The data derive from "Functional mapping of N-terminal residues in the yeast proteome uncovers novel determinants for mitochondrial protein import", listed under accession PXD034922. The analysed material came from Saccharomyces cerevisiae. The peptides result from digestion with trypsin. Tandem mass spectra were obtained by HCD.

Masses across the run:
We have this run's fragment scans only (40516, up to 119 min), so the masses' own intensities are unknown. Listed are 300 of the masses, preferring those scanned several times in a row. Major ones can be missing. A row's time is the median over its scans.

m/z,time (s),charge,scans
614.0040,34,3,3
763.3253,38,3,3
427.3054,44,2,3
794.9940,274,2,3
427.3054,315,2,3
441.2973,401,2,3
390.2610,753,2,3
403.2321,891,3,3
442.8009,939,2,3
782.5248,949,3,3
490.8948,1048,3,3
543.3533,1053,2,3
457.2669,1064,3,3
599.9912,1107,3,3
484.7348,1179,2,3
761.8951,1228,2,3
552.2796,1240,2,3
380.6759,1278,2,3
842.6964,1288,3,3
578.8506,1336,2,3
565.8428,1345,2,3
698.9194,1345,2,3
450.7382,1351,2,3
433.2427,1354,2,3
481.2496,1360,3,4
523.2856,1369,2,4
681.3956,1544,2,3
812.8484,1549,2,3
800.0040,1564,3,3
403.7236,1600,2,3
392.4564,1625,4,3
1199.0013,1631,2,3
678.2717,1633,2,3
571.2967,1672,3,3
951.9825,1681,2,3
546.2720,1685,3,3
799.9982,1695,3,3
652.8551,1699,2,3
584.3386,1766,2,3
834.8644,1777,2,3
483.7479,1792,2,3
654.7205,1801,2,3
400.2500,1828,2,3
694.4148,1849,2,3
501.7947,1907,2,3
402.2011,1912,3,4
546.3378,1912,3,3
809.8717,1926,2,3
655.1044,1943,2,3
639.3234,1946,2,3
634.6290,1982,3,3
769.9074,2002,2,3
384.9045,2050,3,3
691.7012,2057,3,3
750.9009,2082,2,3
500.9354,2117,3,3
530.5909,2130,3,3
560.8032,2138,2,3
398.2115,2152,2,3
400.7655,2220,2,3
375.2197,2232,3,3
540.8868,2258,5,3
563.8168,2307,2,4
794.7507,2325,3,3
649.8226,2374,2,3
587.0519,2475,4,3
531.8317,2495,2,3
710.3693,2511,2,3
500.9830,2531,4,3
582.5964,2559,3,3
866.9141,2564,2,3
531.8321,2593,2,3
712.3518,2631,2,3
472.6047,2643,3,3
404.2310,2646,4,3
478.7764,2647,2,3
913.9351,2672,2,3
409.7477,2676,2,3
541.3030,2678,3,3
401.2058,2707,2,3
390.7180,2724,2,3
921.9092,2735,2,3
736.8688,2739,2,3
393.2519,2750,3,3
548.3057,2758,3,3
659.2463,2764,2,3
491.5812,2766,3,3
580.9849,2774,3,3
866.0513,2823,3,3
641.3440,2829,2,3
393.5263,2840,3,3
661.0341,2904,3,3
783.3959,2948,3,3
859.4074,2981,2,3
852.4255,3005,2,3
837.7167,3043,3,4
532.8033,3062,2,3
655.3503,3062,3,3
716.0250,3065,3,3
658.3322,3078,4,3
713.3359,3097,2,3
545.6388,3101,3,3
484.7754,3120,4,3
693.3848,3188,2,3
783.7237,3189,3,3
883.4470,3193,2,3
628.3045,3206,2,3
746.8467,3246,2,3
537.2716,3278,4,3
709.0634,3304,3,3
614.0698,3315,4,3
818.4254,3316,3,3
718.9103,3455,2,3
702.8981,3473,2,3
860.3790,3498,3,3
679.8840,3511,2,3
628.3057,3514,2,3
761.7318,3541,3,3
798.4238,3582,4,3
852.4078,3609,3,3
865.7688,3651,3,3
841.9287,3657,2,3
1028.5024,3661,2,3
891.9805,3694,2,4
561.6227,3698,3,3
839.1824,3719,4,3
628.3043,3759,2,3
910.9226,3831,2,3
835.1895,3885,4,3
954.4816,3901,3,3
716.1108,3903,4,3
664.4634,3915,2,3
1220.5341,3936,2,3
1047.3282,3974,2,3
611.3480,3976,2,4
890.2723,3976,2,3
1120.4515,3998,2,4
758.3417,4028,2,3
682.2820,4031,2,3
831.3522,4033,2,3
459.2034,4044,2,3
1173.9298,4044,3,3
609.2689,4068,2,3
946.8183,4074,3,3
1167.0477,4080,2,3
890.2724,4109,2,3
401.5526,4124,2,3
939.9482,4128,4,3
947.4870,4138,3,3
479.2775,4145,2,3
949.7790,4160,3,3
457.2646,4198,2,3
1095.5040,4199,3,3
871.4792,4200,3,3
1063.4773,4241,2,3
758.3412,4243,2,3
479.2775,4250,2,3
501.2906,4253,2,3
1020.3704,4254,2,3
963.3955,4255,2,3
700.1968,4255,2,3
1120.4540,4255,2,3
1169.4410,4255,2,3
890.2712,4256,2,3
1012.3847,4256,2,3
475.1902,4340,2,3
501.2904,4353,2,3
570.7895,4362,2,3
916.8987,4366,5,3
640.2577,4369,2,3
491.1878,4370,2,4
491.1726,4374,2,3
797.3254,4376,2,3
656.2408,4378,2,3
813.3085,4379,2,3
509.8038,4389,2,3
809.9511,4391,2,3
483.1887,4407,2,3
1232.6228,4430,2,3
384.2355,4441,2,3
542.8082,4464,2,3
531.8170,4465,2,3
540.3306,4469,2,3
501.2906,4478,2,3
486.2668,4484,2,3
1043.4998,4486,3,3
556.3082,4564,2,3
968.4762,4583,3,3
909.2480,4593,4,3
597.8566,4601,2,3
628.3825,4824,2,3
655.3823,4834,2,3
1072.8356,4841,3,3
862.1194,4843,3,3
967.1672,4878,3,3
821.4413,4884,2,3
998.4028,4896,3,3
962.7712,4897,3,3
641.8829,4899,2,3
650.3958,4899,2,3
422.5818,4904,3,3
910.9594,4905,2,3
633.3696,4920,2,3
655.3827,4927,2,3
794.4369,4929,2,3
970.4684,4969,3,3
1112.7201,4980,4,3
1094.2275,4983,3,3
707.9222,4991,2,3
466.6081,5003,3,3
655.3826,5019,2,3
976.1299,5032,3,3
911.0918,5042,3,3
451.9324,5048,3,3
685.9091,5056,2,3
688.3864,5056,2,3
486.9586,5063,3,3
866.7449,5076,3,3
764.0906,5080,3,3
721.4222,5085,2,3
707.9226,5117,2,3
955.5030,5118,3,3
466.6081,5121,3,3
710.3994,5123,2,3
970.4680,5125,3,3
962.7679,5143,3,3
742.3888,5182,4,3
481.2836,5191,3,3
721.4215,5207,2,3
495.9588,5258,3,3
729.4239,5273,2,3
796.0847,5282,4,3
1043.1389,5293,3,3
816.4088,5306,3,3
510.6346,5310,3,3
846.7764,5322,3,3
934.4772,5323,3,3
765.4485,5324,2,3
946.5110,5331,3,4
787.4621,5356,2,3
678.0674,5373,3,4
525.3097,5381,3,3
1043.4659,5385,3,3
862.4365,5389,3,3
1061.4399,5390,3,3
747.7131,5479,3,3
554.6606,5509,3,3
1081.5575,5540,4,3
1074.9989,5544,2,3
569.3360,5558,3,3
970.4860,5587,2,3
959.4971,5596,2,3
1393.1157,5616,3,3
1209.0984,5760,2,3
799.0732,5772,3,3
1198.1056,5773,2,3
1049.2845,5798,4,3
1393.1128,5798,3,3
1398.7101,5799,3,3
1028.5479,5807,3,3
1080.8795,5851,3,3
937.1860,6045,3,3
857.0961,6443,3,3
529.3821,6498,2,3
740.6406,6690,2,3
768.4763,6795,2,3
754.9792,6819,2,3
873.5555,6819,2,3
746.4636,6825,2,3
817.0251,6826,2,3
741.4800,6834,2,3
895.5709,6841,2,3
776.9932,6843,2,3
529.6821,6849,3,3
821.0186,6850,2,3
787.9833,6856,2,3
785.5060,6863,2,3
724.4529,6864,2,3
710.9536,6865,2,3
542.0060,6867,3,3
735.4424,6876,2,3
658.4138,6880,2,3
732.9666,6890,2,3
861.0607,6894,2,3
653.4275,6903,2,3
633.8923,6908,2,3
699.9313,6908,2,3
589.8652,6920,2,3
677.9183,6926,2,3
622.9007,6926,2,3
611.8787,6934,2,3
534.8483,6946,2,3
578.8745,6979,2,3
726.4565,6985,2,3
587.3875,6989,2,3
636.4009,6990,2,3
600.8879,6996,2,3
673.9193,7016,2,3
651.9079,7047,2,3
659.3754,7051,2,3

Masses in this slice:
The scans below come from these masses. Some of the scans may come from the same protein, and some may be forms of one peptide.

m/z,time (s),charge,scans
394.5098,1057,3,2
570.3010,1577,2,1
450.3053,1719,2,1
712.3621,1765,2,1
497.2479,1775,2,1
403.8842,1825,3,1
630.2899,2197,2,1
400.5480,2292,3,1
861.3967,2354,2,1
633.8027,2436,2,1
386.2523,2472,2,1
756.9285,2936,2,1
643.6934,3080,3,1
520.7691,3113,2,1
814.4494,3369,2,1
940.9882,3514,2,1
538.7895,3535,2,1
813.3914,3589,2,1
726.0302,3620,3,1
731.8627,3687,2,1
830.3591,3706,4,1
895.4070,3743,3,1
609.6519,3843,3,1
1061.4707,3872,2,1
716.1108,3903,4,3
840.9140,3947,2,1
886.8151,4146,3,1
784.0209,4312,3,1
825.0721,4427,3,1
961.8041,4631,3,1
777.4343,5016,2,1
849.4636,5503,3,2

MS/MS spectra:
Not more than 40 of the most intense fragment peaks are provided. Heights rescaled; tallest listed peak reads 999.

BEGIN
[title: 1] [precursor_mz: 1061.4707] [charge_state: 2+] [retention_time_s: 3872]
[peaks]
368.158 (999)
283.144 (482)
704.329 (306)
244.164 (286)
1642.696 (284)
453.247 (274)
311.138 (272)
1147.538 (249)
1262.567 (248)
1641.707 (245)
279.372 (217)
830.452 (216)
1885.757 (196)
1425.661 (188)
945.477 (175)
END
Suggested sequence: YFGITDYDSN(deam)GAIMEAEPK
Confidence: fairly confident
From: Protein AIR1 (AIR1, P40507)
Fragment assignments:
244.164	y2
704.329	y6
945.477	y9
1147.538	y11
1262.567	y12
1641.707	y15
311.138	b2
368.158	b3
283.144	a2
1642.696	y15 isotope

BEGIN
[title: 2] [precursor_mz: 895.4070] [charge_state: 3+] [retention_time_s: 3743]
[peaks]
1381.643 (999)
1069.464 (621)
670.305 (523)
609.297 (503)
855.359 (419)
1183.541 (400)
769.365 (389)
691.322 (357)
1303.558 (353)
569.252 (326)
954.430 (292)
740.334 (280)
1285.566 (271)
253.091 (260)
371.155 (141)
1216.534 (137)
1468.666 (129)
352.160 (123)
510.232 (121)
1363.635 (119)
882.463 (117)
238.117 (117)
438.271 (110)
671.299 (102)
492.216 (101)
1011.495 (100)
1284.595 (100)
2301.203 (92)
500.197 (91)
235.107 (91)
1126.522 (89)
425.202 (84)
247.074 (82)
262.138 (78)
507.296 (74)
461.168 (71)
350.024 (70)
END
Suggested sequence: DHVSAVMDVDFSPTGDEIVTGSYDK
Confidence: confident
From: Protein SOF1 (SOF1, P33750)
Fragment assignments:
262.138	y2
425.202	y3
569.252	y5
670.305	y6
769.365	y7
882.463	y8
1011.495	y9
1126.522	y10
1183.541	y11
1284.595	y12
1381.643	y13
691.322	y13++
1468.666	y14
253.091	b2
352.160	b3
510.232	b5
609.297	b6
740.334	b7
855.359	b8
954.430	b9
1069.464	b10
1216.534	b11
1303.558	b12
1363.635	y13-H2O
492.216	b5-H2O
1285.566	b12-H2O
235.107	int FS
247.074	int MD
371.155	int PTGD
461.168	int MDVD
500.197	int PTGDE

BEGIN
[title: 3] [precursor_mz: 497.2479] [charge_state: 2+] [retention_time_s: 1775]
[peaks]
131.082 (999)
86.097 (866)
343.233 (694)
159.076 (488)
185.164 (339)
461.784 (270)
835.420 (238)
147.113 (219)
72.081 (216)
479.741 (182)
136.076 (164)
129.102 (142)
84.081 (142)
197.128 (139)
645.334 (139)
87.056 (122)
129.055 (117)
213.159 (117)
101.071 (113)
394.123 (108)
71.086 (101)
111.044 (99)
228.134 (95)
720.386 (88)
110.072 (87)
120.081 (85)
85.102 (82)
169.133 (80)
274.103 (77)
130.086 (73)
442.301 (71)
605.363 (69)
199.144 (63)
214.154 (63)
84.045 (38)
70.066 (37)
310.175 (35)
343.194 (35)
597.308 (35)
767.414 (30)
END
Suggested sequence: SADDYVPVK
Confidence: confident
From: Protein SOF1 (SOF1, P33750)
Fragment assignments:
147.113	y1
343.233	y3
442.301	y4
605.363	y5
720.386	y6
835.420	y7
159.076	b2
274.103	b3
129.102	y1-H2O
130.086	y1-NH3
131.082	a2
169.133	int VP-CO
197.128	int VP
394.123	int DDY
70.066	immonium P
72.081	immonium V
84.081	immonium K-NH3
136.076	immonium Y

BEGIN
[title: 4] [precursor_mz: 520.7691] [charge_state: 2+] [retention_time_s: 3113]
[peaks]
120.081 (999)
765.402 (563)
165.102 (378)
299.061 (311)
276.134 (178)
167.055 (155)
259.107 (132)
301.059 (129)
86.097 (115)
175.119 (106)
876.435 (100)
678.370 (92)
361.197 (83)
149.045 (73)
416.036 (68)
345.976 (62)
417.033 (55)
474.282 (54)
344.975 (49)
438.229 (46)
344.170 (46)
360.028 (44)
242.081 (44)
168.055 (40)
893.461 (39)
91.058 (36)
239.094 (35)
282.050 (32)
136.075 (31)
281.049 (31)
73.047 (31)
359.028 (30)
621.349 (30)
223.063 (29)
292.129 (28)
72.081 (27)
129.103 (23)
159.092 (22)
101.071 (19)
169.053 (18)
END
Suggested sequence: FQSGFIWR
Confidence: confident
From: Probable mannosyltransferase KTR3 (KTR3, P38130)
Fragment assignments:
175.119	y1
361.197	y2
474.282	y3
621.349	y4
678.370	y5
765.402	y6
893.461	y7
276.134	b2
344.170	y2-NH3
876.435	y7-NH3
438.229	y7-H2O++
259.107	b2-NH3
292.129	int SGF
86.097	immonium L/I
101.071	immonium Q
120.081	immonium F
159.092	immonium W

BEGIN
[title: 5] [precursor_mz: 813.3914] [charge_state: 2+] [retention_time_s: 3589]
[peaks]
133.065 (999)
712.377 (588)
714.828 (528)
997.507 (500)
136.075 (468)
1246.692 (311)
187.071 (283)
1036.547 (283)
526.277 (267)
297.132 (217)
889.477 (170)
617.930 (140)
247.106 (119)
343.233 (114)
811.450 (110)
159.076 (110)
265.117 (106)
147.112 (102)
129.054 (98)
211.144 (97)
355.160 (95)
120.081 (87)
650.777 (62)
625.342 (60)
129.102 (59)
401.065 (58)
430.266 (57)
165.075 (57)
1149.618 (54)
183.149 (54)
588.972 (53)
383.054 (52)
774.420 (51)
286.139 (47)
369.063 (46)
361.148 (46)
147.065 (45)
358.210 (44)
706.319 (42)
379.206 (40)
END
Suggested sequence: not identified

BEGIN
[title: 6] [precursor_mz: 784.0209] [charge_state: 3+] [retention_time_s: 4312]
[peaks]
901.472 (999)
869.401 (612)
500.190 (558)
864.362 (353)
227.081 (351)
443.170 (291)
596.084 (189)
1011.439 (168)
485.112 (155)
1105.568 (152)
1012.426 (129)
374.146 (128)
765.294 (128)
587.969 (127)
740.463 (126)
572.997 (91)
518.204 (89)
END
Suggested sequence: YHYDWVFLNDQPFSDEFK
Confidence: tentative
From: Probable mannosyltransferase KTR3 (KTR3, P38130), if the peptide is right
Fragment assignments:
869.401	y7
765.294	b5
864.362	b6
1011.439	b7
374.146	b5-H2O++

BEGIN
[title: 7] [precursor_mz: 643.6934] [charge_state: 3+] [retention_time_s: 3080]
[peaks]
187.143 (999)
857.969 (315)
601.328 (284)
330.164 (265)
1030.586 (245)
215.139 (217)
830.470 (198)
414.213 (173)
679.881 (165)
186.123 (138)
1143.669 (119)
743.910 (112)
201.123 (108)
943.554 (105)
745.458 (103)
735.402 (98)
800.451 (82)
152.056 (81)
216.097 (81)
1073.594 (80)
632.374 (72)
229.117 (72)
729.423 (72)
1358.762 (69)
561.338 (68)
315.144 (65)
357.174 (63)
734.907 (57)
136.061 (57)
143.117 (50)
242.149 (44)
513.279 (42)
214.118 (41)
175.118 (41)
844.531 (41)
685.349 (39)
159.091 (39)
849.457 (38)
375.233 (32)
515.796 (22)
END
Suggested sequence: ITDQILQLLKEDSEKR
Confidence: fairly confident
From: Exosome complex component RRP45 (RRP45, Q05636)
Fragment assignments:
175.118	y1
1358.762	y11
679.881	y11++
800.451	y13++
857.969	y14++
215.139	b2
330.164	b3
849.457	y14-NH3++
187.143	a2
242.149	int QI
357.174	int DQI

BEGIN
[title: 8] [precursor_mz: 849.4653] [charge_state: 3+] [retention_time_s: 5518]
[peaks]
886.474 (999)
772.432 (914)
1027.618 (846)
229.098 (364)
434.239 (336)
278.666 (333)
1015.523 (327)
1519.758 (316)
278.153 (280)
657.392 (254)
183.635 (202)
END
Suggested sequence: VPIALYVSLAPMYLENPLQGVMK
Confidence: fairly confident
From: DNA-directed RNA polymerase I subunit RPA43 (RPA43, P46669)
Fragment assignments:
278.153	y2
434.239	y4
772.432	y7
886.474	y8
1015.523	y9
1519.758	y13
657.392	b6
1027.618	b10
229.098	int PM

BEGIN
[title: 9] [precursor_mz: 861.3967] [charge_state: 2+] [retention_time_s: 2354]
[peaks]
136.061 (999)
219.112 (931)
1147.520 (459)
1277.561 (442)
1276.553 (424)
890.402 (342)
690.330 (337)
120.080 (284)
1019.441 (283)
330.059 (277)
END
Suggested sequence: FAVQEQEAENNTWR
Confidence: fairly confident
From: Sister chromatid cohesion protein DCC1 (DCC1, P25559)
Fragment assignments:
690.330	y5
890.402	y7
1019.441	y8
1147.520	y9
1276.553	y10
219.112	b2
120.080	immonium F
1277.561	y10 isotope

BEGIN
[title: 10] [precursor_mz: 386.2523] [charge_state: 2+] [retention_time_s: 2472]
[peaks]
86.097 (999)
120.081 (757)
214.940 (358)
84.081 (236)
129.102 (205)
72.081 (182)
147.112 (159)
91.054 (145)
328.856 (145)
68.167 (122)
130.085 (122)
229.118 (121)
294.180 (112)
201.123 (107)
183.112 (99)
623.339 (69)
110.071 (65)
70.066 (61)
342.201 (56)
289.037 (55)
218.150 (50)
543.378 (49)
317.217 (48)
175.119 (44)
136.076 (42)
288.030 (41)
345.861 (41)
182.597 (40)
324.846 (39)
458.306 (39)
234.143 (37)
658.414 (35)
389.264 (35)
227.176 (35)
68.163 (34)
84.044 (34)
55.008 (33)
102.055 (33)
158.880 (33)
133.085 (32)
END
Suggested sequence: LDILVAK
Confidence: confident
From: Structural maintenance of chromosomes protein 4 (SMC4, Q12267)
Fragment assignments:
147.112	y1
218.150	y2
317.217	y3
658.414	y6
229.118	b2
342.201	b3
129.102	y1-H2O
130.085	y1-NH3
201.123	a2
72.081	immonium V
84.081	immonium K-NH3
86.097	immonium L/I

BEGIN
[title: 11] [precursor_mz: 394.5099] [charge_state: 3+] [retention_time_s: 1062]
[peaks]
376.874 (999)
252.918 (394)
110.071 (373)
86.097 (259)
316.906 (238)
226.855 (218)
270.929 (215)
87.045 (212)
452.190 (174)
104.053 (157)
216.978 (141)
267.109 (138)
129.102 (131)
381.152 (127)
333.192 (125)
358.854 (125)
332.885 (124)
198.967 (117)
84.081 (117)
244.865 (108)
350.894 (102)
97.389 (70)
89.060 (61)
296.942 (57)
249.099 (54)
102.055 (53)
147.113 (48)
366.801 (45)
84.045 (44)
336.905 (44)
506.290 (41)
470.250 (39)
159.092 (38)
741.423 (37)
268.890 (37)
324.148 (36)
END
Suggested sequence: (ac)-SHNAMEHWK
Confidence: confident
From: HSP70 co-chaperone SNL1 (SNL1, P40548)
Fragment assignments:
147.113	y1
333.192	y2
470.250	y3
267.109	b2
381.152	b3
452.190	b4
129.102	y1-H2O
249.099	b2-H2O
102.055	a1
84.045	immonium E-H2O
84.081	immonium K-NH3
104.053	immonium M
110.071	immonium H
159.092	immonium W

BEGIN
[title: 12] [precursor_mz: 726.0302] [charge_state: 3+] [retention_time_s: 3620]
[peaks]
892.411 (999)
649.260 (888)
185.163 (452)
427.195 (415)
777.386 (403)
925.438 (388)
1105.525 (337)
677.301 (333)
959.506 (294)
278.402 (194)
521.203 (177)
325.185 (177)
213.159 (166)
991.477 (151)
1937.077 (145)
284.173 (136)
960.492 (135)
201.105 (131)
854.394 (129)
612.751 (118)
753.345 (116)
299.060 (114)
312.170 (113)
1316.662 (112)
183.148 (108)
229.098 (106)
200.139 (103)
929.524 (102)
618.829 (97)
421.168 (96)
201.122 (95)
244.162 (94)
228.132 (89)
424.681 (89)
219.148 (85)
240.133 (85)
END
Suggested sequence: VLPMYEQPLNVN(deam)GFNNTPK
Confidence: fairly confident
From: mRNA-binding protein PUF2 (PUF2, Q12221)
Fragment assignments:
244.162	y2
777.386	y7
892.411	y8
991.477	y9
1105.525	y10
213.159	b2
185.163	a2
325.185	int PLN
421.168	int YEQ
521.203	int PMYE
649.260	int PMYEQ

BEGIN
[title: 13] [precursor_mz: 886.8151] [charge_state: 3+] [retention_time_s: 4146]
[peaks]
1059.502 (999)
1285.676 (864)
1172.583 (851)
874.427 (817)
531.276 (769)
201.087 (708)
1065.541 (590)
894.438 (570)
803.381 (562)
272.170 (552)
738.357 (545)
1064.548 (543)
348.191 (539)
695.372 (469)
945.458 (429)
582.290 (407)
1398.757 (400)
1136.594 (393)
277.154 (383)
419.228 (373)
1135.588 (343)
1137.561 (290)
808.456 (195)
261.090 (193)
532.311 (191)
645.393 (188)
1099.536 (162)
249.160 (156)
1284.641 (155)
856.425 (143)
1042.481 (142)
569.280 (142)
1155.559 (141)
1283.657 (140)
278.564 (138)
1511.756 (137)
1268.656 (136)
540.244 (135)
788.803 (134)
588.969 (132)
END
Suggested sequence: unassigned

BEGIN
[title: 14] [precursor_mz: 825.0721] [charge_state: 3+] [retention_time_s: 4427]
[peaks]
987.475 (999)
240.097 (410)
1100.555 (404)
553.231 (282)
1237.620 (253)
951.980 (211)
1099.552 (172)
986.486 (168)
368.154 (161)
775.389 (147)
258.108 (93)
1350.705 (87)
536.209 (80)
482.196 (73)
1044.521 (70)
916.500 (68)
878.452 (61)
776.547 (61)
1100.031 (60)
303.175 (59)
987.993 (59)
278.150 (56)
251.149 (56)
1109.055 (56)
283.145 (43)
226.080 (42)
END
Suggested sequence: EQQNAFYEILHLPN(deam)LTEEQR
Confidence: confident
From: Immunoglobulin G-binding protein A (spa, P38507, Staphylococcus aureus), a common contaminant
Fragment assignments:
303.175	y2
775.389	y6
987.475	y8
1100.555	y9
1237.620	y10
1350.705	y11
878.452	y14++
951.980	y15++
1044.521	y17++
258.108	b2
1099.552	y18-H2O++
1100.031	y18-NH3++
240.097	b2-H2O
368.154	b3-H2O
482.196	b4-H2O
553.231	b5-H2O
251.149	int LH

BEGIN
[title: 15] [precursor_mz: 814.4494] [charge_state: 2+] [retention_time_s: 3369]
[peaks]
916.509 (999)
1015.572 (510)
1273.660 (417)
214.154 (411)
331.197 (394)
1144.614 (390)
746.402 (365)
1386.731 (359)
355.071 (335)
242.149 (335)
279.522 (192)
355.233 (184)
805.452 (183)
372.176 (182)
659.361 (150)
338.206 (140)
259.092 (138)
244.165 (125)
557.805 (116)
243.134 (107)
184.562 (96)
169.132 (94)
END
Suggested sequence: QLLEEVGLSSAGISPK
Confidence: confident
From: mRNA-binding protein PUF2 (PUF2, Q12221)
Fragment assignments:
244.165	y2
331.197	y3
746.402	y8
916.509	y10
1015.572	y11
1144.614	y12
1273.660	y13
1386.731	y14
242.149	b2
355.233	b3
338.206	b3-NH3
214.154	a2
243.134	int LE
259.092	int EE
372.176	int LEE

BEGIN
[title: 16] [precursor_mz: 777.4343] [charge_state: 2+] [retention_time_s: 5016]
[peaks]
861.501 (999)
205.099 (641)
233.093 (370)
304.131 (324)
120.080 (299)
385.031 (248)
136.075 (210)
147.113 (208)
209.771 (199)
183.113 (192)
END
Suggested sequence: TMAYLIPLIDYLK
Confidence: fairly confident
From: ATP-dependent RNA helicase MRH4, mitochondrial (MRH4, P53166)
Fragment assignments:
147.113	y1
861.501	y7
233.093	b2
304.131	b3
205.099	a2
136.075	immonium Y

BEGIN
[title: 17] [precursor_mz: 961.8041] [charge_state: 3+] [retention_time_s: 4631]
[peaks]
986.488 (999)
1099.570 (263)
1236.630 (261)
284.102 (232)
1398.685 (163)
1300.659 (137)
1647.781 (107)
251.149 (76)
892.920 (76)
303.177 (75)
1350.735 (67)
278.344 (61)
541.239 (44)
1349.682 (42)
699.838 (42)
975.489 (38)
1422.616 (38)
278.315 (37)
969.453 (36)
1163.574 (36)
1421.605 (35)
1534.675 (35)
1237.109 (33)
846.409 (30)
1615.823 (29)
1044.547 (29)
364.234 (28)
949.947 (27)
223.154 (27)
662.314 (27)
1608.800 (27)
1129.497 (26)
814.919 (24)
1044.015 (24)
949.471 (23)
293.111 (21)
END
Suggested sequence: unassigned

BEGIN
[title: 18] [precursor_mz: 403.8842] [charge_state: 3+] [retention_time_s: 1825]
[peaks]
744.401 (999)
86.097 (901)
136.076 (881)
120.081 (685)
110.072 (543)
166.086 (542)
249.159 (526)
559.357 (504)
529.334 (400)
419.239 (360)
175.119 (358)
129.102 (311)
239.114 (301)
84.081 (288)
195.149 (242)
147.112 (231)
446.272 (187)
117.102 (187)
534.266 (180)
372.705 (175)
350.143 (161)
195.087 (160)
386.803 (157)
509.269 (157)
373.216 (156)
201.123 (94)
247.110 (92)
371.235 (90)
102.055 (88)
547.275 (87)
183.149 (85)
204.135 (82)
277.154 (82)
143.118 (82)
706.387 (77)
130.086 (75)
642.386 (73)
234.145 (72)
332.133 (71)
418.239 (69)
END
Suggested sequence: VQTHPLDFPR
Confidence: fairly confident
From: Protein AIR1 (AIR1, P40507)
Fragment assignments:
175.119	y1
419.239	y3
534.266	y4
744.401	y6
372.705	y6++
547.275	y9-NH3++
239.114	int TH
86.097	immonium L/I
110.072	immonium H
120.081	immonium F

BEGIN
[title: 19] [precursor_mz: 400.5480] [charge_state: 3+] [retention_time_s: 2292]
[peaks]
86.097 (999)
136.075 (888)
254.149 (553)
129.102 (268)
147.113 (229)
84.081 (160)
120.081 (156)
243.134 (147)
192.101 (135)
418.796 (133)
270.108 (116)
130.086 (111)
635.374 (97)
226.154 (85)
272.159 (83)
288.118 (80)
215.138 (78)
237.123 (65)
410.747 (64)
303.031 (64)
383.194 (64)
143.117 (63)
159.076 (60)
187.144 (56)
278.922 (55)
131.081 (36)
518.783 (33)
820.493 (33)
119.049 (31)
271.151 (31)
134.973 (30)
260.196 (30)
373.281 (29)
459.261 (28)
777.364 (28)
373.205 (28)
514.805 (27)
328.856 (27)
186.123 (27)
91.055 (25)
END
Suggested sequence: YTDGKFDLLK
Confidence: confident
From: Serine/threonine-protein kinase RIO1 (RIO1, Q12196)
Fragment assignments:
147.113	y1
260.196	y2
373.281	y3
187.144	y3++
635.374	y5
820.493	y7
410.747	y7++
518.783	y9++
129.102	y1-H2O
130.086	y1-NH3
459.261	y8-H2O++
237.123	a2
186.123	int GK
84.081	immonium K-NH3
86.097	immonium L/I
120.081	immonium F
136.075	immonium Y

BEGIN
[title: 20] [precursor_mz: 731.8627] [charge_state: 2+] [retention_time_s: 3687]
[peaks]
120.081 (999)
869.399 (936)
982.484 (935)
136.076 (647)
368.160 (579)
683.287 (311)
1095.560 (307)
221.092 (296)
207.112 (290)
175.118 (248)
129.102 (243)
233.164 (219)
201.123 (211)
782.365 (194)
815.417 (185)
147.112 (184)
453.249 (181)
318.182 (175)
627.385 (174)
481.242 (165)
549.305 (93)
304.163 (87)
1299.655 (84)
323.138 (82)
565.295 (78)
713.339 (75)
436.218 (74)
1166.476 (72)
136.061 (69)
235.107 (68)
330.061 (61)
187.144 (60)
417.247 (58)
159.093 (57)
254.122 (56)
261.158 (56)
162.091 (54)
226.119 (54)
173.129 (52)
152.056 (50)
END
Suggested sequence: YGFILSVSEYER
Confidence: confident
From: Probable mannosyltransferase KTR3 (KTR3, P38130)
Fragment assignments:
175.118	y1
304.163	y2
683.287	y5
782.365	y6
869.399	y7
982.484	y8
1095.560	y9
1299.655	y11
221.092	b2
368.160	b3
481.242	b4
453.249	a4
173.129	int LS-CO
201.123	int LS
233.164	int FI-CO
261.158	int FI
318.182	int GFI
120.081	immonium F
136.076	immonium Y

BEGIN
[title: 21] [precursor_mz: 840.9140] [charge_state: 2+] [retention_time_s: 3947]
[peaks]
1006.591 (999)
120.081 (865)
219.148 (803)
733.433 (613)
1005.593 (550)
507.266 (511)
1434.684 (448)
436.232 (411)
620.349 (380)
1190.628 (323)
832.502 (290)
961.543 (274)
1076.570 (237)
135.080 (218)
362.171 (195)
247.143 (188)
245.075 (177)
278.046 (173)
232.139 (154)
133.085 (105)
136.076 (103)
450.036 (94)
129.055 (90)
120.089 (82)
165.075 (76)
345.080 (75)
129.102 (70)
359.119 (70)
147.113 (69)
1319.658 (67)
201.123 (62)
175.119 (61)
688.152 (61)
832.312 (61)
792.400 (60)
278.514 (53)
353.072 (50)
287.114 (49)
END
Suggested sequence: FVDENDEVLLAGFGR
Confidence: confident
From: Small ribosomal subunit protein uS12A (RPS23A, P0CX29)
Fragment assignments:
175.119	y1
232.139	y2
436.232	y4
507.266	y5
620.349	y6
733.433	y7
832.502	y8
961.543	y9
1076.570	y10
1319.658	y12
1434.684	y13
247.143	b2
362.171	b3
219.148	a2
245.075	int DE
359.119	int DEN
120.081	immonium F

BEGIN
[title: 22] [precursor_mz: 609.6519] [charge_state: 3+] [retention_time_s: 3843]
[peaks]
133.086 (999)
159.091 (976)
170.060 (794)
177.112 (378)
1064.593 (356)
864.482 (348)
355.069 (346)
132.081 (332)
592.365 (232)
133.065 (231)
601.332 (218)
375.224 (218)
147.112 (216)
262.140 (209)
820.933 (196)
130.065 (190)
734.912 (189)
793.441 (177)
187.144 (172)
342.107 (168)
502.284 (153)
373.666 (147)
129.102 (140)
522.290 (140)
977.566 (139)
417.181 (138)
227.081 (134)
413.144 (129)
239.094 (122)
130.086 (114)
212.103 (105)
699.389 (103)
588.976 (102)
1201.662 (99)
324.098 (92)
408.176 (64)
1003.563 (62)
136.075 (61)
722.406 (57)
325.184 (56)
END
Suggested sequence: WGDAPVHSIAASLFLDK
Confidence: confident
From: Probable mannosyltransferase KTR3 (KTR3, P38130)
Fragment assignments:
147.112	y1
262.140	y2
375.224	y3
522.290	y4
722.406	y6
793.441	y7
864.482	y8
977.566	y9
1064.593	y10
1201.662	y11
601.332	y11++
699.389	y13++
734.912	y14++
820.933	y16++
129.102	y1-H2O
130.086	y1-NH3
159.091	immonium W

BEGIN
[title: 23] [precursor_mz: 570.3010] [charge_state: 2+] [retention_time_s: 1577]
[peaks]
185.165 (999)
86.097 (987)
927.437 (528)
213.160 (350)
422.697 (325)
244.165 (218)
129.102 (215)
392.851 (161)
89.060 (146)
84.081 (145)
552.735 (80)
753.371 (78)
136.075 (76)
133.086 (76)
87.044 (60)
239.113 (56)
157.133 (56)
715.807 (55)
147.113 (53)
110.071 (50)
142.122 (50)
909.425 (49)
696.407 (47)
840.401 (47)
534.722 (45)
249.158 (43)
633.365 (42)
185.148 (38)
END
Suggested sequence: LVSSSTSSFPK
Confidence: confident
From: Actin-regulating kinase PRK1 (PRK1, P40494)
Fragment assignments:
147.113	y1
244.165	y2
753.371	y7
840.401	y8
927.437	y9
213.160	b2
129.102	y1-H2O
909.425	y9-H2O
185.165	a2
84.081	immonium K-NH3
86.097	immonium L/I

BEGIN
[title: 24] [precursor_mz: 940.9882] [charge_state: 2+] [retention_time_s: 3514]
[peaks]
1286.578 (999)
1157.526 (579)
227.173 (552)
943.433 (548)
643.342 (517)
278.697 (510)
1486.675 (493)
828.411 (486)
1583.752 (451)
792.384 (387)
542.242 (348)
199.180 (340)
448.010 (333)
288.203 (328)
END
Suggested sequence: LLAPSIEDVDANPEELR
Confidence: confident
From: Protein AIR1 (AIR1, P40507)
Fragment assignments:
288.203	y2
643.342	y5
828.411	y7
943.433	y8
1157.526	y10
1286.578	y11
1486.675	y13
1583.752	y14
792.384	y14++
227.173	b2
199.180	a2
542.242	int PSIED

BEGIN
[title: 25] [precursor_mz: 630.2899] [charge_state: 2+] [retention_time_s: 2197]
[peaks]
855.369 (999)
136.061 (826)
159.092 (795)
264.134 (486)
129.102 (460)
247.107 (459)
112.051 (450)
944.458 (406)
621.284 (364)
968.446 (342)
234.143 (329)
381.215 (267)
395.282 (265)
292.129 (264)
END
Suggested sequence: QYLSEEEFSK
Confidence: fairly confident
From: Uncharacterized protein RSN1 (RSN1, Q03516)
Fragment assignments:
234.143	y2
381.215	y3
855.369	y7
968.446	y8
292.129	b2
621.284	b5
129.102	y1-H2O
264.134	a2

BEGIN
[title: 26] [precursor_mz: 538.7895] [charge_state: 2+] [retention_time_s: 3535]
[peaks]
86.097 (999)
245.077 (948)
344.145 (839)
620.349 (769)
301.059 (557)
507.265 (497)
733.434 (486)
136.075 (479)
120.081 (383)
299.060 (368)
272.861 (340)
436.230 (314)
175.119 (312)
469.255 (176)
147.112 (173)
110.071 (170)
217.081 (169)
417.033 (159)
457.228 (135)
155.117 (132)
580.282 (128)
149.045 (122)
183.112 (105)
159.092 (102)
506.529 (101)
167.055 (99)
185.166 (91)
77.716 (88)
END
Against scan 21, the neutral mass is about 604.25 Da lighter. Shared peaks include scan 21's y1, y4, y5, y6 and y7.
Suggested sequence: DEVLLAGFGR
Confidence: confident
From: Small ribosomal subunit protein uS12A (RPS23A, P0CX29)
Fragment assignments:
175.119	y1
436.230	y4
507.265	y5
620.349	y6
733.434	y7
245.077	b2
344.145	b3
457.228	b4
217.081	a2
86.097	immonium L/I
120.081	immonium F

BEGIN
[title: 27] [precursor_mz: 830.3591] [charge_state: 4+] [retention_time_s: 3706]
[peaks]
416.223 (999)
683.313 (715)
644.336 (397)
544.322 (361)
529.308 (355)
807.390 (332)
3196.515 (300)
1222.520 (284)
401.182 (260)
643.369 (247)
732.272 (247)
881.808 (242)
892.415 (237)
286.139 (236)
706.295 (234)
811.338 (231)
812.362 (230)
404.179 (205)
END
Suggested sequence: QHFDNEHEFNLLDYEYNDDAYDLPGSR at M+2
Confidence: tentative
From: Protein AIR1 (AIR1, P40507), if the peptide is right
Fragment assignments:
416.223	y4
529.308	y5
644.336	y6
807.390	y7
1222.520	y11
706.295	b11++
811.338	b13-H2O++

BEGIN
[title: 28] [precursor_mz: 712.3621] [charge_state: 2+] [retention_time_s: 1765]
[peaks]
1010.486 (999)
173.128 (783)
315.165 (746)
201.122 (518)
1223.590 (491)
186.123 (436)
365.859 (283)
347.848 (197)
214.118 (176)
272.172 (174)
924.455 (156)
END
Suggested sequence: TVNVSSTTQYAPR
Confidence: fairly confident
From: RNA exonuclease 4 (REX4, Q08237)
Fragment assignments:
272.172	y2
1010.486	y9
1223.590	y11
201.122	b2
315.165	b3
173.128	a2
186.123	int VN-CO
214.118	int VN

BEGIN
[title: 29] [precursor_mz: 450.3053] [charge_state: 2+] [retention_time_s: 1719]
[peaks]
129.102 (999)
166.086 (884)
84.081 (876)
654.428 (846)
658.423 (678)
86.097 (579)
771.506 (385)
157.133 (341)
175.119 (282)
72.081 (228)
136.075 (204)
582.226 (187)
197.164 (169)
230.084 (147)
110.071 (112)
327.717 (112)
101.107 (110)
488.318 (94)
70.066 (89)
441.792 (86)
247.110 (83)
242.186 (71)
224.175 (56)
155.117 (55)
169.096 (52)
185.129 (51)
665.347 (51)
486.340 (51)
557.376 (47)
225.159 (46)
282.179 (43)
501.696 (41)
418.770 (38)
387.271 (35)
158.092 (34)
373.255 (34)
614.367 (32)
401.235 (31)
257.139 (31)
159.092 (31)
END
Suggested sequence: KLGLTVIR
Confidence: confident
From: LSM complex subunit LSM7 (LSM7, P53905)
Fragment assignments:
175.119	y1
387.271	y3
488.318	y4
658.423	y6
771.506	y7
242.186	b2
158.092	y1-NH3
224.175	b2-H2O
225.159	b2-NH3
282.179	b3-NH3
101.107	a1
441.792	p-NH3++
72.081	immonium V
84.081	immonium K-NH3
86.097	immonium L/I
Further peaks fit a co-eluting peptide: VM(ox)PAIVVR [z=2] - b2 247.110, y3 373.255, y4 486.340, y5 557.376, y6 654.428

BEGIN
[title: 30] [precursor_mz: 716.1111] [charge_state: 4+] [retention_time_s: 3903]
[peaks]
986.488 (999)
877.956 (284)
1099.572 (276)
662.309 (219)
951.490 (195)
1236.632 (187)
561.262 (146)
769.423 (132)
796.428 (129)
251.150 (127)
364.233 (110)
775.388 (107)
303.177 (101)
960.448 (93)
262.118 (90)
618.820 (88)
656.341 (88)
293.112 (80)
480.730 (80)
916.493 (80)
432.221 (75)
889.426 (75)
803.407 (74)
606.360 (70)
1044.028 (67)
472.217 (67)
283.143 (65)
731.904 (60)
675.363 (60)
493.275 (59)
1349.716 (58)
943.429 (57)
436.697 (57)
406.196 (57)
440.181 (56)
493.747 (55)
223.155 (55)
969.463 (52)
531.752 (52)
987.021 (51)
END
Suggested sequence: FNKEQQNAFYEILHLPNLTEEQR
Confidence: confident
From: Immunoglobulin G-binding protein A (spa, P38507, Staphylococcus aureus), a common contaminant
Fragment assignments:
303.177	y2
432.221	y3
561.262	y4
662.309	y5
986.488	y8
493.747	y8++
1099.572	y9
1236.632	y10
618.820	y10++
1349.716	y11
675.363	y11++
731.904	y12++
796.428	y13++
877.956	y14++
951.490	y15++
262.118	b2
960.448	b8
480.730	b8++
1044.028	b17++
969.463	y8-NH3
436.697	b7-NH3++
943.429	b8-NH3
472.217	b8-NH3++
223.155	int LH-CO
251.150	int LH
293.112	int YE
364.233	int ILH
406.196	int YEI
440.181	int FYE
493.275	int EILH

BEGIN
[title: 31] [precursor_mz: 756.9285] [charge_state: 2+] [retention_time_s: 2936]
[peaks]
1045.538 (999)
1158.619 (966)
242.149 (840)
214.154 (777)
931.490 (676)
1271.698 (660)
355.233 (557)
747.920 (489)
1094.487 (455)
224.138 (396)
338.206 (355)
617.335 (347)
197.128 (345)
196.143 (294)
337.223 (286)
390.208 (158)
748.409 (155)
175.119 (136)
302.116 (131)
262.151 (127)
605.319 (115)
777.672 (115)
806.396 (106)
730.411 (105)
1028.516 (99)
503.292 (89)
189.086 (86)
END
Suggested sequence: QLILNSNINLQSR
Confidence: confident
From: mRNA-binding protein PUF2 (PUF2, Q12221)
Fragment assignments:
175.119	y1
262.151	y2
390.208	y3
503.292	y4
617.335	y5
730.411	y6
931.490	y8
1045.538	y9
1158.619	y10
1271.698	y11
242.149	b2
355.233	b3
1028.516	y9-NH3
224.138	b2-H2O
337.223	b3-H2O
338.206	b3-NH3
214.154	a2
747.920	p-H2O++
748.409	p-NH3++

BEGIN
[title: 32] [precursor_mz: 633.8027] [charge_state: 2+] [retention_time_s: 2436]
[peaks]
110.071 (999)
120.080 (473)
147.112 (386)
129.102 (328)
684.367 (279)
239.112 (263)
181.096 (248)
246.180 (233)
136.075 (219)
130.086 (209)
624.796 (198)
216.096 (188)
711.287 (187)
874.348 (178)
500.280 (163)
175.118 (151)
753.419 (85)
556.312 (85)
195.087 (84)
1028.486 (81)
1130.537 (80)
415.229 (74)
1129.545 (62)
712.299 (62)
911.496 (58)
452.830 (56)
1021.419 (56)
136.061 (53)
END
Suggested sequence: HTDELDYFVK
Confidence: confident
From: Peroxisomal acyl-coenzyme A thioester hydrolase 1 (TES1, P41903)
Fragment assignments:
147.112	y1
246.180	y2
556.312	y4
1028.486	y8
1129.545	y9
239.112	b2
711.287	b6
874.348	b7
1021.419	b8
129.102	y1-H2O
130.086	y1-NH3
624.796	p-H2O++
110.071	immonium H
120.080	immonium F
136.075	immonium Y

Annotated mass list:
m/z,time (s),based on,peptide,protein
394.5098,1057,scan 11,(ac)-SHNAMEHWK,SNL1
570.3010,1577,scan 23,LVSSSTSSFPK,PRK1
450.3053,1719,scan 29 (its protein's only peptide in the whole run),KLGLTVIR,LSM7 (rests on one peptide)
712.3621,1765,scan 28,TVNVSSTTQYAPR,REX4
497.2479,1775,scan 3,SADDYVPVK,SOF1
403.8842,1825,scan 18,VQTHPLDFPR,AIR1
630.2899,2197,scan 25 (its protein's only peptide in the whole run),QYLSEEEFSK,RSN1 (rests on one peptide)
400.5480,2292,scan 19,YTDGKFDLLK,RIO1
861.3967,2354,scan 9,FAVQEQEAENNTWR,DCC1
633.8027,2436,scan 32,HTDELDYFVK,TES1
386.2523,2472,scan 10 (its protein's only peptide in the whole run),LDILVAK,SMC4 (rests on one peptide)
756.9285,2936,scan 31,QLILNSNINLQSR,PUF2
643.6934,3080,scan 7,ITDQILQLLKEDSEKR,RRP45
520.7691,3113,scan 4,FQSGFIWR,KTR3
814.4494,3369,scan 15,QLLEEVGLSSAGISPK,PUF2
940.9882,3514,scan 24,LLAPSIEDVDANPEELR,AIR1
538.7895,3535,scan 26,DEVLLAGFGR,RPS23A
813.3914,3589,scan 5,unknown,-
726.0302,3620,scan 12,VLPMYEQPLNVN(deam)GFNNTPK,PUF2
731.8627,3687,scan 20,YGFILSVSEYER,KTR3
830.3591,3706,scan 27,QHFDNEHEFNLLDYEYNDDAYDLPGSR at M+2 (uncertain),"AIR1, if the peptide is right"
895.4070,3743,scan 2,DHVSAVMDVDFSPTGDEIVTGSYDK,SOF1
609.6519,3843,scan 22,WGDAPVHSIAASLFLDK,KTR3
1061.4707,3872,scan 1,YFGITDYDSN(deam)GAIMEAEPK,AIR1
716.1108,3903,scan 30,FNKEQQNAFYEILHLPNLTEEQR,"spa of Staphylococcus aureus, a contaminant"
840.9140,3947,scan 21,FVDENDEVLLAGFGR,RPS23A
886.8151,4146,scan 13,unknown,-
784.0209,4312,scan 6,YHYDWVFLNDQPFSDEFK (uncertain),"KTR3, if the peptide is right"
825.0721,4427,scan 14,EQQNAFYEILHLPN(deam)LTEEQR,"spa of Staphylococcus aureus, a contaminant"
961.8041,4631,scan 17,unknown,-
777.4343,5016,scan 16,TMAYLIPLIDYLK,MRH4
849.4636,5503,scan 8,VPIALYVSLAPMYLENPLQGVMK,RPA43

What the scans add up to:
- Scans 1, 18 and 24: 3 peptides of Protein AIR1 (AIR1, P40507). These scans cover residues 33-49, 57-75 and 308-317 of its 360 residues. Scan 27 may belong here too.
- Scans 2 and 3: 2 peptides of Protein SOF1 (SOF1, P33750). These scans cover residues 9-17 and 303-327 of its 489 residues.
- Scans 4, 20 and 22: 3 peptides of Probable mannosyltransferase KTR3 (KTR3, P38130). These scans cover residues 192-199, 237-248 and 325-341 of its 404 residues. Scan 6 may belong here too.
- Scans 12, 15 and 31: 3 peptides of mRNA-binding protein PUF2 (PUF2, Q12221). These scans cover residues 402-420 and 850-878 of its 1075 residues.
- Scans 14 and 30: 2 peptides of Immunoglobulin G-binding protein A (spa, P38507, Staphylococcus aureus), a common contaminant. These scans cover residues 274-296 of its 508 residues.
- Scans 21 and 26: 2 peptides of Small ribosomal subunit protein uS12A (RPS23A, P0CX29). These scans cover residues 95-109 of its 145 residues.